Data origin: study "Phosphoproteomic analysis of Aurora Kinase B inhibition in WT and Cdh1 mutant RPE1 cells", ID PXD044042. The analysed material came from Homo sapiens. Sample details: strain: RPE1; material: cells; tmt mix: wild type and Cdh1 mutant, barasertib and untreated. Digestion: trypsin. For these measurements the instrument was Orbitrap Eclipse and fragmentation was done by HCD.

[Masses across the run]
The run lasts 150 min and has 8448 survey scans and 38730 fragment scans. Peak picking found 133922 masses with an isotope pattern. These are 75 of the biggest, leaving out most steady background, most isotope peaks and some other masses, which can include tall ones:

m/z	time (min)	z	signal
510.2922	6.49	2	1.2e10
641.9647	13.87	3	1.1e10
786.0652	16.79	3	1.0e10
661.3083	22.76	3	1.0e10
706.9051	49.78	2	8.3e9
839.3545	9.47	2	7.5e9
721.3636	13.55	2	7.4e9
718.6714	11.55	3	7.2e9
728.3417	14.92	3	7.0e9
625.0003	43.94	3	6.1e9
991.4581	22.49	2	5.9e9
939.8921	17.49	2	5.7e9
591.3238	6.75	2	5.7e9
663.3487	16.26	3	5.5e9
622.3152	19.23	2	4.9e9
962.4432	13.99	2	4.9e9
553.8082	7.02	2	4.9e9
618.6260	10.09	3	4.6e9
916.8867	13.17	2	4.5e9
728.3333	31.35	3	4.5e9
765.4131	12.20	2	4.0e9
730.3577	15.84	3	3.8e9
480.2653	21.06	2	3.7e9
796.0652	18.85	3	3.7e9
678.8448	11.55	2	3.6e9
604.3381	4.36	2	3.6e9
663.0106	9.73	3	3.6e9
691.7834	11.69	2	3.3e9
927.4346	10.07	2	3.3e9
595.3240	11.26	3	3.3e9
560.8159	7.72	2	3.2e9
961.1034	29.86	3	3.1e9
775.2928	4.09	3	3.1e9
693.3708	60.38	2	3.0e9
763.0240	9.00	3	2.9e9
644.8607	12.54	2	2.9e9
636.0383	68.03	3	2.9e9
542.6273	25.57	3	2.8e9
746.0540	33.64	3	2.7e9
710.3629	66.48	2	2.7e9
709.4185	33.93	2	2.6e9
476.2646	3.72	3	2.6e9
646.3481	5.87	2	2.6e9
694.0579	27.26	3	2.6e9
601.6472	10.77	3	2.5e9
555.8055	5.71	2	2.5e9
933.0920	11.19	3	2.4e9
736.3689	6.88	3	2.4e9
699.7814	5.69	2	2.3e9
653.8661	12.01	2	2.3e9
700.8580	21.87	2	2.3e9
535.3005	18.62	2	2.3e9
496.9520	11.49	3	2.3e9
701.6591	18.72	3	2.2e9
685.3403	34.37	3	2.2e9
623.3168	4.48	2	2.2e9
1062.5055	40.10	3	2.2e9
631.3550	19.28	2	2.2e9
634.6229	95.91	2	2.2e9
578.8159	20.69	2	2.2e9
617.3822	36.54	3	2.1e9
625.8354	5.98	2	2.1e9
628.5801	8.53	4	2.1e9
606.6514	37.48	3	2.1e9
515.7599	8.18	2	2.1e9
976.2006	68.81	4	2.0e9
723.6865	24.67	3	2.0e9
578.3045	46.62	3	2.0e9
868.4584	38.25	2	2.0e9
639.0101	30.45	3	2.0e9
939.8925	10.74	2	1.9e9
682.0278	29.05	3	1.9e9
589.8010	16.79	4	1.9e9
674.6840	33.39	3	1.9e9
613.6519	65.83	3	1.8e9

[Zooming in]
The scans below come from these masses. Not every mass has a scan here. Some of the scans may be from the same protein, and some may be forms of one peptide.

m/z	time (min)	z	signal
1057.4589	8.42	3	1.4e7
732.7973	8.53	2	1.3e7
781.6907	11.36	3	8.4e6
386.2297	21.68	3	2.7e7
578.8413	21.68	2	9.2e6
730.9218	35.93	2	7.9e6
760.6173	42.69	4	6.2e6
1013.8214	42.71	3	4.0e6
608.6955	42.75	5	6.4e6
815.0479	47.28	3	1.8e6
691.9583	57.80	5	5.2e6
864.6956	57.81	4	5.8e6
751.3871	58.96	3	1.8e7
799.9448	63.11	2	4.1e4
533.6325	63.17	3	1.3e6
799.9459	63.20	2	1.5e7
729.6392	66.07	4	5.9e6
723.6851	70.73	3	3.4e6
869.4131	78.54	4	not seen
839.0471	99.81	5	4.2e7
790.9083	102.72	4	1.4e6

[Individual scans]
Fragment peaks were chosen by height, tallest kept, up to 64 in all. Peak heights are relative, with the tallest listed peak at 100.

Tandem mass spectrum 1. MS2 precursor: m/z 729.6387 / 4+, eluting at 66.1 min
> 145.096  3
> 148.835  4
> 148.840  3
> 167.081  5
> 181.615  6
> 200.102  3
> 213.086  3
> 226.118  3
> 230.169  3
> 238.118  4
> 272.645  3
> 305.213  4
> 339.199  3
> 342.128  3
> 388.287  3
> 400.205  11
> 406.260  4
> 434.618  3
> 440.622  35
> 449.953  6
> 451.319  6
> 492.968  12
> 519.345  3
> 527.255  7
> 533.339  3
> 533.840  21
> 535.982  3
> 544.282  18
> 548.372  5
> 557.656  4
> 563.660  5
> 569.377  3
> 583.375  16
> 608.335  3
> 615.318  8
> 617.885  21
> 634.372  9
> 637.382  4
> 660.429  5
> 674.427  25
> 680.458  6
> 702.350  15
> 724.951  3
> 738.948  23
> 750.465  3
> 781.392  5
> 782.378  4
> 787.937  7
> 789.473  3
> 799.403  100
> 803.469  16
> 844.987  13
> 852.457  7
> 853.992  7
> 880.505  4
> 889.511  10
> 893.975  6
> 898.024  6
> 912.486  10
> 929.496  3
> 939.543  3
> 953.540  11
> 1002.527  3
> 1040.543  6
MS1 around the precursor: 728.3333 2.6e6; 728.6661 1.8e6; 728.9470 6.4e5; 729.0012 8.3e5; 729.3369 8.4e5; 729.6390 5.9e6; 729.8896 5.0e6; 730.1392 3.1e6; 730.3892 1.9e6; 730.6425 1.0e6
Marked peaks: 200.102: AQ internal | 226.118: PQ internal | 272.645: y5²⁺ | 305.213: tag ion | 339.199: QLP internal | 400.205: y8²⁺ | 406.260: b1 | 519.345: b2 | 527.255: y5-NH3 | 533.840: b4²⁺ | 544.282: y5 | 583.375: b5²⁺ | 615.318: y6 | 617.885: b6-H3PO4²⁺ | 634.372: b3 | 674.427: b7-H3PO4²⁺ | 702.350: y7 | 738.948: b8-H3PO4²⁺ | 781.392: y8-H2O | 782.378: y8-NH3 | 787.937: b8²⁺ | 799.403: y8 | 803.469: b9-H3PO4²⁺ | 852.457: b9²⁺ | 853.992: b10-H3PO4²⁺ | 889.511: b11-H3PO4²⁺ | 893.975: b10-H2O²⁺ | 912.486: y9 | 929.496: b11-H2O²⁺ | 953.540: b12-H3PO4²⁺ | 1002.527: b12²⁺ | 1040.543: y10
Possible peptides:
1. (tmtpro)-TLDK(tmtpro)VS(ph)LEETAQLPSAPQGSR [99%]
Source protein: Partner of Y14 and mago (PYM1, Q9BRP8)

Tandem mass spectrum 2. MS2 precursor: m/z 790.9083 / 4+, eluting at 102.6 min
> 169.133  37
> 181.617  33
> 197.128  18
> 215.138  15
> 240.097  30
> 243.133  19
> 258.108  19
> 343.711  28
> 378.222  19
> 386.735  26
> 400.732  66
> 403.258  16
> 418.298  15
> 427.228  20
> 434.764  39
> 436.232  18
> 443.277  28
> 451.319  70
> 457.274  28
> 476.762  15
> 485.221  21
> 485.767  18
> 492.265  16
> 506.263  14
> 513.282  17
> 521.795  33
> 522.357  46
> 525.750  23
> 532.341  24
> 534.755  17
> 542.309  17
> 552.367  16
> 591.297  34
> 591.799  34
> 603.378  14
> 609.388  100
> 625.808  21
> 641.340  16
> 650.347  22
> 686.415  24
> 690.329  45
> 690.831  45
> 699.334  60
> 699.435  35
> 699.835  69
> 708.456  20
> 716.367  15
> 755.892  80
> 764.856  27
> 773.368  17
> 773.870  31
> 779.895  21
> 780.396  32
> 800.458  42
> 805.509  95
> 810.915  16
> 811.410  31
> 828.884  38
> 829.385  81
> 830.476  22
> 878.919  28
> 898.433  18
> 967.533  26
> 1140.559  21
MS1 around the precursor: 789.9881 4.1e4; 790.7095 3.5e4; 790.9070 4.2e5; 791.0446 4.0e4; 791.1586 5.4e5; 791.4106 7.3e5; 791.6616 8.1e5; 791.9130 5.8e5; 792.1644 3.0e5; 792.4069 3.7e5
Marked peaks: 403.258: y5²⁺ | 436.232: b6-H3PO4²⁺ | 451.319: y1 | 485.221: b6²⁺ | 485.767: b7-H3PO4²⁺ | 522.357: y2 | 525.750: b7-H2O²⁺ | 534.755: b7²⁺ | 542.309: b8-H3PO4²⁺ | 591.297: b8²⁺ | 591.799: b8²⁺ M+1 | 609.388: y3 | 625.808: b9-H2O²⁺ | 650.347: b10-H3PO4²⁺ | 690.329: b10-H2O²⁺ | 690.831: b10-H2O²⁺ M+1 | 699.334: b10²⁺ | 699.835: b10²⁺ M+1 | 708.456: y4 | 764.856: b11²⁺ | 779.895: b12-H3PO4²⁺ | 780.396: b12-H3PO4²⁺ M+1 | 805.509: y5 | 828.884: b12²⁺
Possible peptides:
1. (tmtpro)-SSVS(ph)HSVLSEMQVIEQETPVSAK(tmtpro) [40%]
2. (tmtpro)-SS(ph)VSHSVLSEMQVIEQETPVSAK(tmtpro) [35%]
3. (tmtpro)-S(ph)SVSHSVLSEMQVIEQETPVSAK(tmtpro) [20%]
Localization is not certain.
Source protein: ADP-ribosylation factor GTPase-activating protein 2 (ARFGAP2, Q8N6H7)

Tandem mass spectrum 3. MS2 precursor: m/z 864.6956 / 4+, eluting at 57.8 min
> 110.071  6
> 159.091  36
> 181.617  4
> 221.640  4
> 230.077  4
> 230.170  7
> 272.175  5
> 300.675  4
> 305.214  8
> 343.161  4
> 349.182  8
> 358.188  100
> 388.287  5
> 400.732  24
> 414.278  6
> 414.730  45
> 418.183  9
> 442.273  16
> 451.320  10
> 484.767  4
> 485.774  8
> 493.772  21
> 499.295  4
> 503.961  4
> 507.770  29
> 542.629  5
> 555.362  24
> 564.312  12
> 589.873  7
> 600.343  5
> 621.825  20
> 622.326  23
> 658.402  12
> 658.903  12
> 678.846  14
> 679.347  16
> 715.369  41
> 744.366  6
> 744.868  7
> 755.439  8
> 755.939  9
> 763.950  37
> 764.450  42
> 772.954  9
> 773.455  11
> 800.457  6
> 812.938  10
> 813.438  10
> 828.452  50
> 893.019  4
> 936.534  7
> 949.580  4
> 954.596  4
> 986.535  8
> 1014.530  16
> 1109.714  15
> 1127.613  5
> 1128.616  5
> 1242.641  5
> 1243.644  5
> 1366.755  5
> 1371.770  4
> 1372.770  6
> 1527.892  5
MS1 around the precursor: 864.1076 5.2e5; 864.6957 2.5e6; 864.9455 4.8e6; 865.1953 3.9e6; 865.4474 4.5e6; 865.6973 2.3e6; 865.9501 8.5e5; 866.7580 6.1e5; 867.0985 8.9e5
Marked peaks: 110.071: Imm-H | 159.091: Imm-W | 221.640: b1²⁺ | 230.077: DN internal | 300.675: b3²⁺ | 305.214: tag ion | 343.161: IDN internal | 349.182: b4-H2O²⁺ | 358.188: b4²⁺ | 414.278: a1 | 414.730: b5²⁺ | 442.273: b1 | 451.320: y1 | 499.295: b2 | 507.770: b6²⁺ | 555.362: y4²⁺ | 564.312: b7²⁺ | 589.873: y5-H3PO4²⁺ | 600.343: b3 | 621.825: b8²⁺ | 622.326: b8²⁺ M+1 | 658.402: y6-H3PO4²⁺ | 658.903: y6-H3PO4²⁺ M+1 | 678.846: b9²⁺ | 679.347: b9²⁺ M+1 | 715.369: b4 | 744.366: b10²⁺ | 744.868: b10²⁺ M+1 | 763.950: y8-H3PO4²⁺ | 764.450: y8-H3PO4²⁺ M+1 | 800.457: a5 | 812.938: y8²⁺ | 813.438: y8²⁺ M+1 | 828.452: b5 | 986.535: a6 | 1014.530: b6 | 1109.714: y4 | 1127.613: b7 | 1128.616: b7 M+1 | 1242.641: b8 | 1243.644: b8 M+1
Possible peptides:
1. (tmtpro)-HGTDLWIDNMSSAVPNHS(ph)PEK(tmtpro)K(tmtpro) [99%]
Source protein: ADP-ribosylation factor GTPase-activating protein 2 (ARFGAP2, Q8N6H7)

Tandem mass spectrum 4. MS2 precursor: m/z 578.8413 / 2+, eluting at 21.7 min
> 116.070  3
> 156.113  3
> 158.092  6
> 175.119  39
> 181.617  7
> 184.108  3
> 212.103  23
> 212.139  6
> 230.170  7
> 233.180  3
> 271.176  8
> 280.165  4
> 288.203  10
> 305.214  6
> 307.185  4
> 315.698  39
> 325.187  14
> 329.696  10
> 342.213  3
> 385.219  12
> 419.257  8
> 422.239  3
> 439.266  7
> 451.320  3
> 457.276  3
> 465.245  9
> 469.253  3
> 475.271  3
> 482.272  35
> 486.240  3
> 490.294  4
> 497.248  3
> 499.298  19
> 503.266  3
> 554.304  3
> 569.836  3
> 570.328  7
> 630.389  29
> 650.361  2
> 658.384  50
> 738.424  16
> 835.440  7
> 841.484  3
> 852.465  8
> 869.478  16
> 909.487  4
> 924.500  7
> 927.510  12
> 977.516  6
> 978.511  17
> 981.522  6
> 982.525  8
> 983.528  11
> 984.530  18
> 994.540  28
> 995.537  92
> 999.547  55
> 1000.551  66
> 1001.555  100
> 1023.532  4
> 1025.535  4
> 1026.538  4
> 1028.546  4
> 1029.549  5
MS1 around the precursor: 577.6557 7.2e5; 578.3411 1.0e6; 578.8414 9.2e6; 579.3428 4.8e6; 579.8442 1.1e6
Marked peaks: 158.092: y1-NH3 | 175.119: y1 | 271.176: y2-NH3 | 288.203: y2 | 305.214: tag ion | 325.187: PNL internal | 385.219: y3-NH3 | 419.257: b1 | 482.272: y4-NH3 | 490.294: b2 | 499.298: y4 | 569.836: parent-H2O²⁺ | 570.328: parent-NH3²⁺ | 630.389: a4 | 650.361: y6-NH3 | 658.384: b4 | 738.424: y7 | 841.484: a6 | 869.478: b6
Possible peptides:
1. (tmtpro)-NAS(-h2o)VPNLR [90%]
Source protein: Mitochondrial fission regulator 1-like (MTFR1L, Q9H019)

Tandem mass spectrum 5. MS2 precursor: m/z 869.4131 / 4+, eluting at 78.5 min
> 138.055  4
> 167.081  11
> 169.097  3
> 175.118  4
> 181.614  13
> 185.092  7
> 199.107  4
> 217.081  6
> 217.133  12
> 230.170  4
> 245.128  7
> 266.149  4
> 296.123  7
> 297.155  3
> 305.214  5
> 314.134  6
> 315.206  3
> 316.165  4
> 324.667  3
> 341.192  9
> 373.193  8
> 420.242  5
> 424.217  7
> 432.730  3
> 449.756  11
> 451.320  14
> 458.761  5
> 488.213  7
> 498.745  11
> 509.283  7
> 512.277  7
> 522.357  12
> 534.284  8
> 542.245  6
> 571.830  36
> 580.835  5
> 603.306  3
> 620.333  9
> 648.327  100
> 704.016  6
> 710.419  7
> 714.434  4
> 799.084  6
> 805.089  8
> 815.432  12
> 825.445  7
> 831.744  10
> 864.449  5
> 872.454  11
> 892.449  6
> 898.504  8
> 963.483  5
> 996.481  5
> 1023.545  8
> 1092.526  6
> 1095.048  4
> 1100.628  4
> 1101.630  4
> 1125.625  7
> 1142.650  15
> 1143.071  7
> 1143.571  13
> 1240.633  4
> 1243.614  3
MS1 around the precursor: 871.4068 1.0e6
Marked peaks: 167.081: PS-H2O internal | 169.097: PA internal | 175.118: y1 | 185.092: PS internal | 217.081: SE internal | 217.133: PF-CO internal | 245.128: PF internal | 296.123: EPS-H2O internal | 305.214: tag ion | 314.134: EPS internal | 316.165: PFA internal | 341.192: y3-H3PO4 | 420.242: b1 | 488.213: PFQD internal | 534.284: b3 | 542.245: PSELD internal | 571.830: y10-H3PO4²⁺ | 620.333: a4 | 648.327: b4 | 815.432: y14-H3PO4²⁺ | 864.449: a6 | 872.454: y15-H3PO4²⁺ | 892.449: b6 | 963.483: b7 | 1092.526: b8 | 1142.650: y10-H3PO4 | 1143.071: y20-H3PO4²⁺ | 1143.571: y9 | 1240.633: y10
Possible peptides:
1. (tmtpro)-DGGNPFAEPSELDNPFQDPAVIQHRPS(ph)R [90%]
Source protein: Secretory carrier-associated membrane protein 3 (SCAMP3, O14828)

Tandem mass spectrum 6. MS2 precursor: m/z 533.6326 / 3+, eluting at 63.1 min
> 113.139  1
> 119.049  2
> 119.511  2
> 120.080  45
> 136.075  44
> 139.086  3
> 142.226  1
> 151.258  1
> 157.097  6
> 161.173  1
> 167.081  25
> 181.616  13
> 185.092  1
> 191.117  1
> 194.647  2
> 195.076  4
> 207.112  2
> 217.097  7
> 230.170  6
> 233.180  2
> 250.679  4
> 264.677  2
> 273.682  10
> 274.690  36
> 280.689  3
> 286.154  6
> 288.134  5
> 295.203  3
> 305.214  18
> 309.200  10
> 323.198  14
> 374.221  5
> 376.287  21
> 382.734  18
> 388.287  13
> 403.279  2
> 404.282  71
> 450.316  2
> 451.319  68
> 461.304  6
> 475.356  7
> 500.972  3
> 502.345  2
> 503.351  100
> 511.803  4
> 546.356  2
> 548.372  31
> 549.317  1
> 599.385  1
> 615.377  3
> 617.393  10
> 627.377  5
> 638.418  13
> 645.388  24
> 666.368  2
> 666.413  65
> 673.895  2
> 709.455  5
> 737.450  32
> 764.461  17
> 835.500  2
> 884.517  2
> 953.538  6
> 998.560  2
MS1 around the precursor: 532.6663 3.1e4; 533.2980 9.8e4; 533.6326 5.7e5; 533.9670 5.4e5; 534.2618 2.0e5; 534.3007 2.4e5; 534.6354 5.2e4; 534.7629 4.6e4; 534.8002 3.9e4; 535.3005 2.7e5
Marked peaks: 120.080: Imm-F | 136.075: Imm-Y | 274.690: y2²⁺ | 305.214: tag ion | 309.200: y3-H3PO4²⁺ | 376.287: a1 | 382.734: y4-H3PO4²⁺ | 404.282: b1 | 451.319: y1 | 475.356: a2 | 500.972: parent-H3PO4³⁺ | 503.351: b2 | 548.372: y2 | 549.317: y7-H3PO4²⁺ | 617.393: y3-H3PO4 | 638.418: a3 | 666.413: b3 | 709.455: a4 | 737.450: b4 | 764.461: y4-H3PO4 | 835.500: y5-H3PO4 | 884.517: b5 | 953.538: b6-H3PO4 | 998.560: y6-H3PO4
Possible peptides:
1. (tmtpro)-VVYAFS(ph)PK(tmtpro) [99%]
Source protein: Rho GTPase-activating protein 32 (ARHGAP32, A7KAX9)

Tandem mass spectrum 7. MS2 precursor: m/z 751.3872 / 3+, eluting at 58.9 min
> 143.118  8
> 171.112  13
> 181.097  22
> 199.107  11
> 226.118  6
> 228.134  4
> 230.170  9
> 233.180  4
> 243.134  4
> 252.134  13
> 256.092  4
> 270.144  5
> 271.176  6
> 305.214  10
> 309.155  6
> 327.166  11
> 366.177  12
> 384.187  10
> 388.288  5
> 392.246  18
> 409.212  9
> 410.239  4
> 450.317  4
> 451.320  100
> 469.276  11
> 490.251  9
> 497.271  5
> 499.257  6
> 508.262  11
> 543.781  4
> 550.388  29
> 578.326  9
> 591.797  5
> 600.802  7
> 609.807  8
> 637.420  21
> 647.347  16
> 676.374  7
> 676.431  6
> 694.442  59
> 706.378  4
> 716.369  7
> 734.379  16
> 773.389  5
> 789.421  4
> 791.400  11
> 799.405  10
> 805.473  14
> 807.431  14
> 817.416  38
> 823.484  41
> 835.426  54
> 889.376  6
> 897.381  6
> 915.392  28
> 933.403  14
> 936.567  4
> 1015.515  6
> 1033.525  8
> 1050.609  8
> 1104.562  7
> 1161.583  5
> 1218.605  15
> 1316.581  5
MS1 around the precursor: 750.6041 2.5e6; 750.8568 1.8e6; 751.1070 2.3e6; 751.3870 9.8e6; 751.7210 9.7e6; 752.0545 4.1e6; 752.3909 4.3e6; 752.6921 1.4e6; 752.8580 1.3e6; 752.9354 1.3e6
Marked peaks: 143.118: GI-CO internal | 171.112: GI internal | 181.097: TP-H2O internal | 199.107: TP internal | 228.134: GGI internal | 243.134: IE internal | 252.134: PTA-H2O internal | 270.144: PTA internal | 305.214: tag ion | 327.166: PTAG internal | 384.187: PTAGG internal | 392.246: b1 | 451.320: y1 | 497.271: PTAGGI internal | 550.388: y2 | 578.326: b2 | 637.420: y3 | 647.347: b3-H3PO4 | 676.431: y4-H2O | 694.442: y4 | 734.379: b4-H3PO4 | 805.473: y5-H2O | 823.484: y5 | 835.426: b5-H3PO4 | 915.392: b5-H2O | 933.403: b5 | 936.567: y6 | 1033.525: b7-H3PO4 | 1050.609: y8 | 1104.562: b8-H3PO4 | 1161.583: b9-H3PO4 | 1218.605: b10-H3PO4 | 1316.581: b10
Possible peptides:
1. (tmtpro)-SWS(ph)STPTAGGIEGSVK(tmtpro) [80%]
2. (tmtpro)-SWSS(ph)TPTAGGIEGSVK(tmtpro) [10%]
3. (tmtpro)-SWSST(ph)PTAGGIEGSVK(tmtpro) [5%]
Localization is not certain.
Source protein: CAP-Gly domain-containing linker protein 4 (CLIP4, Q8N3C7)

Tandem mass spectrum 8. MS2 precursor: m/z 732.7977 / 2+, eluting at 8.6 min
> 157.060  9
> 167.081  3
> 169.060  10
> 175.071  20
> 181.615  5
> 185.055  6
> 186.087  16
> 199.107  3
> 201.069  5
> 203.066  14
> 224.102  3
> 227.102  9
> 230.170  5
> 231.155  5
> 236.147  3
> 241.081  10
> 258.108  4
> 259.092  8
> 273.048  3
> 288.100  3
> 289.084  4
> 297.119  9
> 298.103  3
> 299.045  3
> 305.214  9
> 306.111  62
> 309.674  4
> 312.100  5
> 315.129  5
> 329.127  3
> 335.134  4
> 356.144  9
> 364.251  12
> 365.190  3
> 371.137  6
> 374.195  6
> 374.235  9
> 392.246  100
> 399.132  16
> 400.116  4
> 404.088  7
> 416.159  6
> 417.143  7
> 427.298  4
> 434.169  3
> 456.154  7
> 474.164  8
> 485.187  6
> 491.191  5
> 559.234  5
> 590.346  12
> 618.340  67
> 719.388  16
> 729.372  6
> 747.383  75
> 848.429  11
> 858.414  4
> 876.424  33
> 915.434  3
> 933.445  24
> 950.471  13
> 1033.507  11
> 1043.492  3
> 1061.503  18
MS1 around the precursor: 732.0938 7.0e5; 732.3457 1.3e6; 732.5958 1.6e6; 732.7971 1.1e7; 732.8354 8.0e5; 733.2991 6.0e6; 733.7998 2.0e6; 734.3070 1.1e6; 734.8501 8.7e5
Marked peaks: 175.071: y2-H3PO4 | 186.087: GQ internal | 199.107: PE-CO internal | 227.102: PE internal | 241.081: EE-H2O internal | 259.092: EE internal | 273.048: y2 | 297.119: EGQ-H2O internal | 299.045: MS(ph) internal | 305.214: tag ion | 306.111: y3-H3PO4 | 315.129: EGQ internal | 356.144: PEE internal | 364.251: a1 | 392.246: b1 | 404.088: y3 | 434.169: y4-H3PO4 | 485.187: PEEE internal | 491.191: y5-H3PO4 | 590.346: a3 | 618.340: b3 | 719.388: a4 | 729.372: b4-H2O | 747.383: b4 | 848.429: a5 | 858.414: b5-H2O | 876.424: b5 | 915.434: b6-H2O | 933.445: b6 | 1033.507: a7 | 1043.492: b7-H2O | 1061.503: b7
Possible peptides:
1. (tmtpro)-SPEEEGQMS(ph)S [75%]
2. (tmtpro)-SPEEEGQMSS(ph) [25%]
Localization is not certain.
Source protein: Serine/arginine-rich splicing factor 8 (SRSF8, Q9BRL6)

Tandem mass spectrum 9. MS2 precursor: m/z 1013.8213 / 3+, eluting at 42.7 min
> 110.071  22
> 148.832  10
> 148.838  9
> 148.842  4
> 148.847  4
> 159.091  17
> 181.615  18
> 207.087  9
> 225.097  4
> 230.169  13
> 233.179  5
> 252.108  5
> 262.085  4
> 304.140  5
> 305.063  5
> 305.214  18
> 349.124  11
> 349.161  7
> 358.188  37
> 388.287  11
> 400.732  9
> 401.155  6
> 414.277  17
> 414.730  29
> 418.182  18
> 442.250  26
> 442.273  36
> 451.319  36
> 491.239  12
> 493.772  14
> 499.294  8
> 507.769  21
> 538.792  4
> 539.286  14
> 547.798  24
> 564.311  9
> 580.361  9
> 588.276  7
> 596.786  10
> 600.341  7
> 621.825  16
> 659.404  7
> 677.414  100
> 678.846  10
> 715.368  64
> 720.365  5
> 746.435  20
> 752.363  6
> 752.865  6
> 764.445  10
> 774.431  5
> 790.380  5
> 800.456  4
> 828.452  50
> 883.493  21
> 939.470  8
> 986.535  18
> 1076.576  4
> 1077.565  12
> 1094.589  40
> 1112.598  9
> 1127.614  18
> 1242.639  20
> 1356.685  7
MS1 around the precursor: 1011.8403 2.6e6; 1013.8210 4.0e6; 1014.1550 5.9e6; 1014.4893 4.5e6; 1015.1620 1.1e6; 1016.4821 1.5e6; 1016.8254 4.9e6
Against scan 3, this peptide measures about 416.31 Da lighter. Recurring here: scan 3's b5²⁺, b6²⁺, b7, b7²⁺, b8, b8²⁺, b9²⁺ and y1.
Marked peaks: 110.071: Imm-H | 159.091: Imm-W | 252.108: NH internal | 262.085: NM(ox) internal | 305.063: HS(ph) internal | 305.214: tag ion | 349.161: PNH internal | 358.188: b4²⁺ | 414.277: a1 | 414.730: b5²⁺ | 442.250: y5-H3PO4²⁺ | 442.273: b1 | 451.319: y1 | 491.239: y5²⁺ | 499.294: b2 | 507.769: b6²⁺ | 547.798: y7-H3PO4²⁺ | 564.311: b7²⁺ | 580.361: y2 | 588.276: y7-NH3²⁺ | 596.786: y7²⁺ | 600.341: b3 | 621.825: b8²⁺ | 659.404: y3-H2O | 677.414: y3 | 678.846: b9²⁺ | 715.368: b4 | 746.435: y4-H3PO4 | 752.363: b10²⁺ | 752.865: b10²⁺ M+1 | 800.456: a5 | 828.452: b5 | 883.493: y5-H3PO4 | 1094.589: y7-H3PO4 | 1127.614: b7 | 1242.639: b8 | 1356.685: b9
Possible peptides:
1. (tmtpro)-HGTDLWIDNM(ox)SSAVPNHS(ph)PEK(tmtpro) [99%]
Source protein: ADP-ribosylation factor GTPase-activating protein 2 (ARFGAP2, Q8N6H7)

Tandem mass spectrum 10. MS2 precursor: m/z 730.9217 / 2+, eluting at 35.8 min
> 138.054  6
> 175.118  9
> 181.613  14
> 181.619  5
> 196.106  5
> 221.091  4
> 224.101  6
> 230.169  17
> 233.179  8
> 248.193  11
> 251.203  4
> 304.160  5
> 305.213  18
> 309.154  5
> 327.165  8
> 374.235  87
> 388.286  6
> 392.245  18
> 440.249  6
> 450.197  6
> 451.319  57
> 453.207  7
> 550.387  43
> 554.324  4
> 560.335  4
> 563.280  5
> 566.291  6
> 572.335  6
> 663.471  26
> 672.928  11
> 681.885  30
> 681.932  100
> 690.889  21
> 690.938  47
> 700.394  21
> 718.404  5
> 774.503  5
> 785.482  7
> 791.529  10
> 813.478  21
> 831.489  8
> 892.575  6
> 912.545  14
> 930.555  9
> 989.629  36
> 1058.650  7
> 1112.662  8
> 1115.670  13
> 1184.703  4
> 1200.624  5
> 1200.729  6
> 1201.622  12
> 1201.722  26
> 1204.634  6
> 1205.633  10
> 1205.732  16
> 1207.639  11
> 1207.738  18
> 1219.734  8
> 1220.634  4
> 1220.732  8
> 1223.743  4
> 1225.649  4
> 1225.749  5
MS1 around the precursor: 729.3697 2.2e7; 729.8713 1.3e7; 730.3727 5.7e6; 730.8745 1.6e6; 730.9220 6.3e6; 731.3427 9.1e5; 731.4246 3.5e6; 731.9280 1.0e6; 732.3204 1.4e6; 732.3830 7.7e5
Marked peaks: 305.213: tag ion | 309.154: PTQ-H2O internal | 327.165: PTQ internal | 440.249: PTQI internal | 451.319: y1 | 550.387: y2 | 572.335: b3-H3PO4 | 663.471: y3 | 681.932: parent-H3PO4²⁺ | 700.394: b4-H3PO4 | 774.503: y4-NH3 | 791.529: y4 | 813.478: b5-H3PO4 | 892.575: y5 | 912.545: b6-H3PO4 | 989.629: y6
Possible peptides:
1. (tmtpro)-S(ph)PTQIVK(tmtpro) [99%]
Source protein: Rho GTPase-activating protein 32 (ARHGAP32, A7KAX9)

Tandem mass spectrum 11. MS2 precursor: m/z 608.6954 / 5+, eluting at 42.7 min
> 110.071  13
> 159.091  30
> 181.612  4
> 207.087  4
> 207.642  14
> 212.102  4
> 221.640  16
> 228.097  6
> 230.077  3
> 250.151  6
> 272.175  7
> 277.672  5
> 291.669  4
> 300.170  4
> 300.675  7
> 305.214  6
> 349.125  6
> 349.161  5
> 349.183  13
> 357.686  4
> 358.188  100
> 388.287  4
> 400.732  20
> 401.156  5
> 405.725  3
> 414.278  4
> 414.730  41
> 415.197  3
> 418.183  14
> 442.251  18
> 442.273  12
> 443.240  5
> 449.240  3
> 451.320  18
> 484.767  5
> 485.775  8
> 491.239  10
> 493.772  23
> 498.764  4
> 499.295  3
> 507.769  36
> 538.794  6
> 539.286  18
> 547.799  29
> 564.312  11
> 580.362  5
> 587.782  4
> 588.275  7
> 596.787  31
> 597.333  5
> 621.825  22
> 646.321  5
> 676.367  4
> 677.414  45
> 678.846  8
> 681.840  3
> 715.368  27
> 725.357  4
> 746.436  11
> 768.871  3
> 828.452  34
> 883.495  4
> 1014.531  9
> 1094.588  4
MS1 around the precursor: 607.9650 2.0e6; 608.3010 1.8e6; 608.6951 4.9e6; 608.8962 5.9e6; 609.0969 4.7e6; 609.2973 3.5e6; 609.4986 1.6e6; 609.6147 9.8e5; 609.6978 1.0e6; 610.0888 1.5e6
Same neutral mass as scan 9, in a different charge state and at about the same time. Shared peaks include scan 9's b7²⁺, b8²⁺, b9²⁺, y1, y2, y3, y5²⁺ and y7²⁺.
Marked peaks: 110.071: Imm-H | 159.091: Imm-W | 212.102: PN internal | 221.640: b1²⁺ | 230.077: DN internal | 250.151: b2²⁺ | 272.175: LW-CO internal | 291.669: b3-H2O²⁺ | 300.170: LW internal | 300.675: b3²⁺ | 305.214: tag ion | 349.161: PNH internal | 349.183: b4-H2O²⁺ | 358.188: b4²⁺ | 405.725: b5-H2O²⁺ | 414.278: a1 | 414.730: b5²⁺ | 415.197: DLW internal | 442.251: y5-H3PO4²⁺ | 442.273: b1 | 451.320: y1 | 491.239: y5²⁺ | 498.764: b6-H2O²⁺ | 499.295: b2 | 507.769: b6²⁺ | 547.799: y7-H3PO4²⁺ | 564.312: b7²⁺ | 580.362: y2 | 587.782: y7-H2O²⁺ | 588.275: y7-NH3²⁺ | 596.787: y7²⁺ | 597.333: y8-H3PO4²⁺ | 621.825: b8²⁺ | 646.321: y8²⁺ | 676.367: y10-H3PO4²⁺ | 677.414: y3 | 678.846: b9²⁺ | 681.840: y9²⁺ | 715.368: b4 | 725.357: y10²⁺ | 746.436: y4-H3PO4 | 768.871: y11²⁺ | 828.452: b5 | 883.495: y5-H3PO4 | 1014.531: b6 | 1094.588: y7-H3PO4
Possible peptides:
1. (tmtpro)-HGTDLWIDNM(ox)SSAVPNHS(ph)PEK(tmtpro) [99%]
Source protein: ADP-ribosylation factor GTPase-activating protein 2 (ARFGAP2, Q8N6H7)

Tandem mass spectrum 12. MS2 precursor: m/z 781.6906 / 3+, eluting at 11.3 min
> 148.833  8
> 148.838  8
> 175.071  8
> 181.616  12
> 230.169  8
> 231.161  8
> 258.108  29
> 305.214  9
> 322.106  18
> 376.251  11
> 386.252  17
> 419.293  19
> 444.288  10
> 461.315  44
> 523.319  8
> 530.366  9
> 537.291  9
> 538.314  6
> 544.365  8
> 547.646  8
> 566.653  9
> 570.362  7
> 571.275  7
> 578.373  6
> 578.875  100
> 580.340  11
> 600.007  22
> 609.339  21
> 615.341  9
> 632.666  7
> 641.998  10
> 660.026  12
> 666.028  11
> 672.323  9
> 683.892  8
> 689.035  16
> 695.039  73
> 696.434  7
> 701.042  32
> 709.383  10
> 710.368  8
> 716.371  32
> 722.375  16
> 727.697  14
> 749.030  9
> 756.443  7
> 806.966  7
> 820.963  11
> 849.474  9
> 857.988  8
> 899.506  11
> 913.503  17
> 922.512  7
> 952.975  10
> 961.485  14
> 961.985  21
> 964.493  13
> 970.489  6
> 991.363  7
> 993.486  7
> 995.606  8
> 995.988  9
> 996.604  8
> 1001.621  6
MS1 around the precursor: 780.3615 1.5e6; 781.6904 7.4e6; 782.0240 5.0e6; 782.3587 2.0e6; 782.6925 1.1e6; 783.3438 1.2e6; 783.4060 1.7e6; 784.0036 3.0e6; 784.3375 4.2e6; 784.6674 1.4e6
Marked peaks: 175.071: y2-H3PO4 | 231.161: b1²⁺ | 305.214: tag ion | 322.106: y3-H3PO4 | 461.315: b1 | 530.366: a2 | 544.365: b4²⁺ | 578.875: b5-H3PO4²⁺ | 749.030: parent-H3PO4³⁺ | 756.443: b8-H3PO4²⁺ | 820.963: b9-H3PO4²⁺ | 849.474: b10-H3PO4²⁺ | 913.503: b11-H3PO4²⁺ | 991.363: y9-H3PO4
Possible peptides:
1. (tmtpro)-RPPK(tmtpro)S(ph)PEEEGQM(ox)S(ph)S [80%]
2. (tmtpro)-RPPK(tmtpro)S(ph)PEEEGQM(ox)SS(ph) [15%]
Localization is not certain.
Source protein: Serine/arginine-rich splicing factor 8 (SRSF8, Q9BRL6)

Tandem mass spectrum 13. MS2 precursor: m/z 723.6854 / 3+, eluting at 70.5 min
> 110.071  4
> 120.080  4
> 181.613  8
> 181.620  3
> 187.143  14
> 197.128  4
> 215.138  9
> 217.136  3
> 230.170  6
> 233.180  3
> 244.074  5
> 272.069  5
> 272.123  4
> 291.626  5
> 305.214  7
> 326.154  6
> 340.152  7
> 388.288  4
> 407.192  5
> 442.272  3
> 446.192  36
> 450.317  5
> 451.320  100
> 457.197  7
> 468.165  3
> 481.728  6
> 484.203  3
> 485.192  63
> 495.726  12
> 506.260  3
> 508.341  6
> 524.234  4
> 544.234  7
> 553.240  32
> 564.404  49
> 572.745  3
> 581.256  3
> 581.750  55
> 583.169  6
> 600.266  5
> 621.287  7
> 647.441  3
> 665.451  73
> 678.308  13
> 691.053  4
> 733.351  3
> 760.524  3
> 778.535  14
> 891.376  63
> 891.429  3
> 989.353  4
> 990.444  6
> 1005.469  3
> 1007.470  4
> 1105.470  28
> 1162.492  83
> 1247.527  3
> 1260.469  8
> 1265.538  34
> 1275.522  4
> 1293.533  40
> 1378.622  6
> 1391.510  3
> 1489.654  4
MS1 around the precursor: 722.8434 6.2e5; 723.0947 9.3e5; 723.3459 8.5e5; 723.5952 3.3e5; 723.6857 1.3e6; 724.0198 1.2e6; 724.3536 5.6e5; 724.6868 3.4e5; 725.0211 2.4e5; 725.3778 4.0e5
Marked peaks: 187.143: IT-CO internal | 197.128: IT-H2O internal | 215.138: IT internal | 272.069: b2-H3PO4 | 272.123: VDG internal | 291.626: b5-H3PO4²⁺ | 305.214: tag ion | 340.152: b6-H3PO4²⁺ | 407.192: PPPD internal | 446.192: b8-H3PO4²⁺ | 451.320: y1 | 484.203: PDVDG internal | 485.192: b4-H3PO4 | 495.726: b9-H3PO4²⁺ | 506.260: PPPDV internal | 524.234: PPDVD internal | 553.240: b10-H3PO4²⁺ | 564.404: y2 | 581.256: PPDVDG internal | 581.750: b11-H3PO4²⁺ | 583.169: b4 | 621.287: PPPDVD internal | 647.441: y3-H2O | 665.451: y3 | 760.524: y4-H2O | 778.535: y4 | 891.376: b8-H3PO4 | 989.353: b8 | 990.444: b9-H3PO4 | 1105.470: b10-H3PO4 | 1162.492: b11-H3PO4 | 1260.469: b11 | 1293.533: b12-H3PO4 | 1391.510: b12
Possible peptides:
1. (ac)-S(ph)C(cam)GRPPPDVDGMITLK(tmtpro) [99%]
Source protein: Serine/arginine-rich splicing factor 8 (SRSF8, Q9BRL6)

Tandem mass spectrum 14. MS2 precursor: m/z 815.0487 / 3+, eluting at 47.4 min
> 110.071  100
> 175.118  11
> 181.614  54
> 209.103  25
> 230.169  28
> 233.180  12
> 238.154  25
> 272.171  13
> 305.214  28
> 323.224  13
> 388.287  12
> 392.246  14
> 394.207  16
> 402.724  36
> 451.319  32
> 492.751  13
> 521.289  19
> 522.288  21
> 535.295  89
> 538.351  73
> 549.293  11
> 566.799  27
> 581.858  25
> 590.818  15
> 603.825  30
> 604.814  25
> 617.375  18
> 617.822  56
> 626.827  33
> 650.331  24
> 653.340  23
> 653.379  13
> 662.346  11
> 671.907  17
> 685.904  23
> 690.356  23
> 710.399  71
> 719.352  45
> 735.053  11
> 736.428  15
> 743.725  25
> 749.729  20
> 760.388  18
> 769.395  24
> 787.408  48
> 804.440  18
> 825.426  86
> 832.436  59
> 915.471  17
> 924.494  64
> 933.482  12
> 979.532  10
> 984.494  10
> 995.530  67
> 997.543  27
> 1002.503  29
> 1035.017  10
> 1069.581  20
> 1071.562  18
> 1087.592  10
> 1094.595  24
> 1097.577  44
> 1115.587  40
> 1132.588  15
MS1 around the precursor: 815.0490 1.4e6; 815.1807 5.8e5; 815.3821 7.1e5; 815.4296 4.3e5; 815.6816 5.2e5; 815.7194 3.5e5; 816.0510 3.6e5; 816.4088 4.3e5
Marked peaks: 110.071: Imm-H | 209.103: HA internal | 305.214: tag ion | 392.246: b1 | 451.319: y1 | 521.289: b2 | 538.351: y2 | 566.799: y8²⁺ | 650.331: b3 | 653.379: y3 | 710.399: y4 | 719.352: b4-H3PO4 | 825.426: y5 | 832.436: b5-H3PO4 | 924.494: y6 | 933.482: b6-H3PO4 | 995.530: y7 | 1132.588: y8
Possible peptides:
1. (tmtpro)-SEES(ph)LTS(ph)LHAVDGDSK(tmtpro) [90%]
2. (tmtpro)-SEESLT(ph)S(ph)LHAVDGDSK(tmtpro) [5%]
Localization is not certain.
Source protein: Rho GTPase-activating protein 32 (ARHGAP32, A7KAX9)

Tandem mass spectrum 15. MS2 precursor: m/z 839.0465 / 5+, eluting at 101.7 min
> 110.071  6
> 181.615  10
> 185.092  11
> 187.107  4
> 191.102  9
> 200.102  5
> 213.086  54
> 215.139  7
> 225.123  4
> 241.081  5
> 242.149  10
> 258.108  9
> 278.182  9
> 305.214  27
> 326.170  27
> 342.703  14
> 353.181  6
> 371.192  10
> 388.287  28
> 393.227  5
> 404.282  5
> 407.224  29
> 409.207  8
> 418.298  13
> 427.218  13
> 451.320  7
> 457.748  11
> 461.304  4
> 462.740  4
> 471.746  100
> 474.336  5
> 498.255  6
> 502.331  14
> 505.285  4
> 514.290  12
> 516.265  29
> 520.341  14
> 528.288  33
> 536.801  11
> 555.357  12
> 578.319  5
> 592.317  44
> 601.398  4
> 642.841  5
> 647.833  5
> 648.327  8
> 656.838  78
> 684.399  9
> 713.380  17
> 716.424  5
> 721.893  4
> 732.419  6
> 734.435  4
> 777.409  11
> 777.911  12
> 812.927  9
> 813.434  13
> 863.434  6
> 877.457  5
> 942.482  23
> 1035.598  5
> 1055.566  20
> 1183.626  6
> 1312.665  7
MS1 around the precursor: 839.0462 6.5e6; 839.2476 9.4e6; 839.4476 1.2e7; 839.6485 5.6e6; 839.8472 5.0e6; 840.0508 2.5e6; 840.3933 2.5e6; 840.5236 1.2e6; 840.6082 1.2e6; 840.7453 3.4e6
Marked peaks: no ion series assigned
Possible peptides: unassigned

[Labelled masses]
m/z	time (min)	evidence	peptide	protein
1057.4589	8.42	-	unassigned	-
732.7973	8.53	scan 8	(tmtpro)-SPEEEGQMS(ph)S (site uncertain)	SRSF8
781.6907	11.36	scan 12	(tmtpro)-RPPK(tmtpro)S(ph)PEEEGQM(ox)S(ph)S (site uncertain)	SRSF8
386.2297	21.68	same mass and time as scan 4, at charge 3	(tmtpro)-NAS(-h2o)VPNLR	MTFR1L
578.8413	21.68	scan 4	(tmtpro)-NAS(-h2o)VPNLR	MTFR1L
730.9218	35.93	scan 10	(tmtpro)-S(ph)PTQIVK(tmtpro)	ARHGAP32
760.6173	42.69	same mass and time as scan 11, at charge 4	(tmtpro)-HGTDLWIDNM(ox)SSAVPNHS(ph)PEK(tmtpro)	ARFGAP2
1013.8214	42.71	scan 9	(tmtpro)-HGTDLWIDNM(ox)SSAVPNHS(ph)PEK(tmtpro)	ARFGAP2
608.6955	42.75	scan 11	(tmtpro)-HGTDLWIDNM(ox)SSAVPNHS(ph)PEK(tmtpro)	ARFGAP2
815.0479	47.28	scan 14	(tmtpro)-SEES(ph)LTS(ph)LHAVDGDSK(tmtpro) (site uncertain)	ARHGAP32
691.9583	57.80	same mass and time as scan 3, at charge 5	(tmtpro)-HGTDLWIDNMSSAVPNHS(ph)PEK(tmtpro)K(tmtpro)	ARFGAP2
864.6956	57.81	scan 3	(tmtpro)-HGTDLWIDNMSSAVPNHS(ph)PEK(tmtpro)K(tmtpro)	ARFGAP2
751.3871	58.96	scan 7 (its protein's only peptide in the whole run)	(tmtpro)-SWS(ph)STPTAGGIEGSVK(tmtpro) (site uncertain)	CLIP4 (rests on one peptide)
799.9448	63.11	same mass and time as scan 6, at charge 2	(tmtpro)-VVYAFS(ph)PK(tmtpro)	ARHGAP32
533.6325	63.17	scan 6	(tmtpro)-VVYAFS(ph)PK(tmtpro)	ARHGAP32
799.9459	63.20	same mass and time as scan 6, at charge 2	(tmtpro)-VVYAFS(ph)PK(tmtpro)	ARHGAP32
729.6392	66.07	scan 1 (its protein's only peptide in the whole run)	(tmtpro)-TLDK(tmtpro)VS(ph)LEETAQLPSAPQGSR	PYM1 (rests on one peptide)
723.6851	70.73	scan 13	(ac)-S(ph)C(cam)GRPPPDVDGMITLK(tmtpro)	SRSF8
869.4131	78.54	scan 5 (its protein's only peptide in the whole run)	(tmtpro)-DGGNPFAEPSELDNPFQDPAVIQHRPS(ph)R	SCAMP3 (rests on one peptide)
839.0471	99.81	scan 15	unassigned	-
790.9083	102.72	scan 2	(tmtpro)-SSVS(ph)HSVLSEMQVIEQETPVSAK(tmtpro) (site uncertain)	ARFGAP2

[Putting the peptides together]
- Scans 2, 3, 9 and 11: 3 peptides of ADP-ribosylation factor GTPase-activating protein 2 (ARFGAP2, Q8N6H7). These scans cover residues 129-150 and 314-336 of its 521 residues.
- Scans 6, 10 and 14: 3 peptides of Rho GTPase-activating protein 32 (ARHGAP32, A7KAX9). These scans cover residues 706-721, 887-894 and 952-958 of its 2087 residues.
- Scans 8, 12 and 13: 3 peptides of Serine/arginine-rich splicing factor 8 (SRSF8, Q9BRL6). These scans cover residues 2-17 and 269-282 of its 282 residues.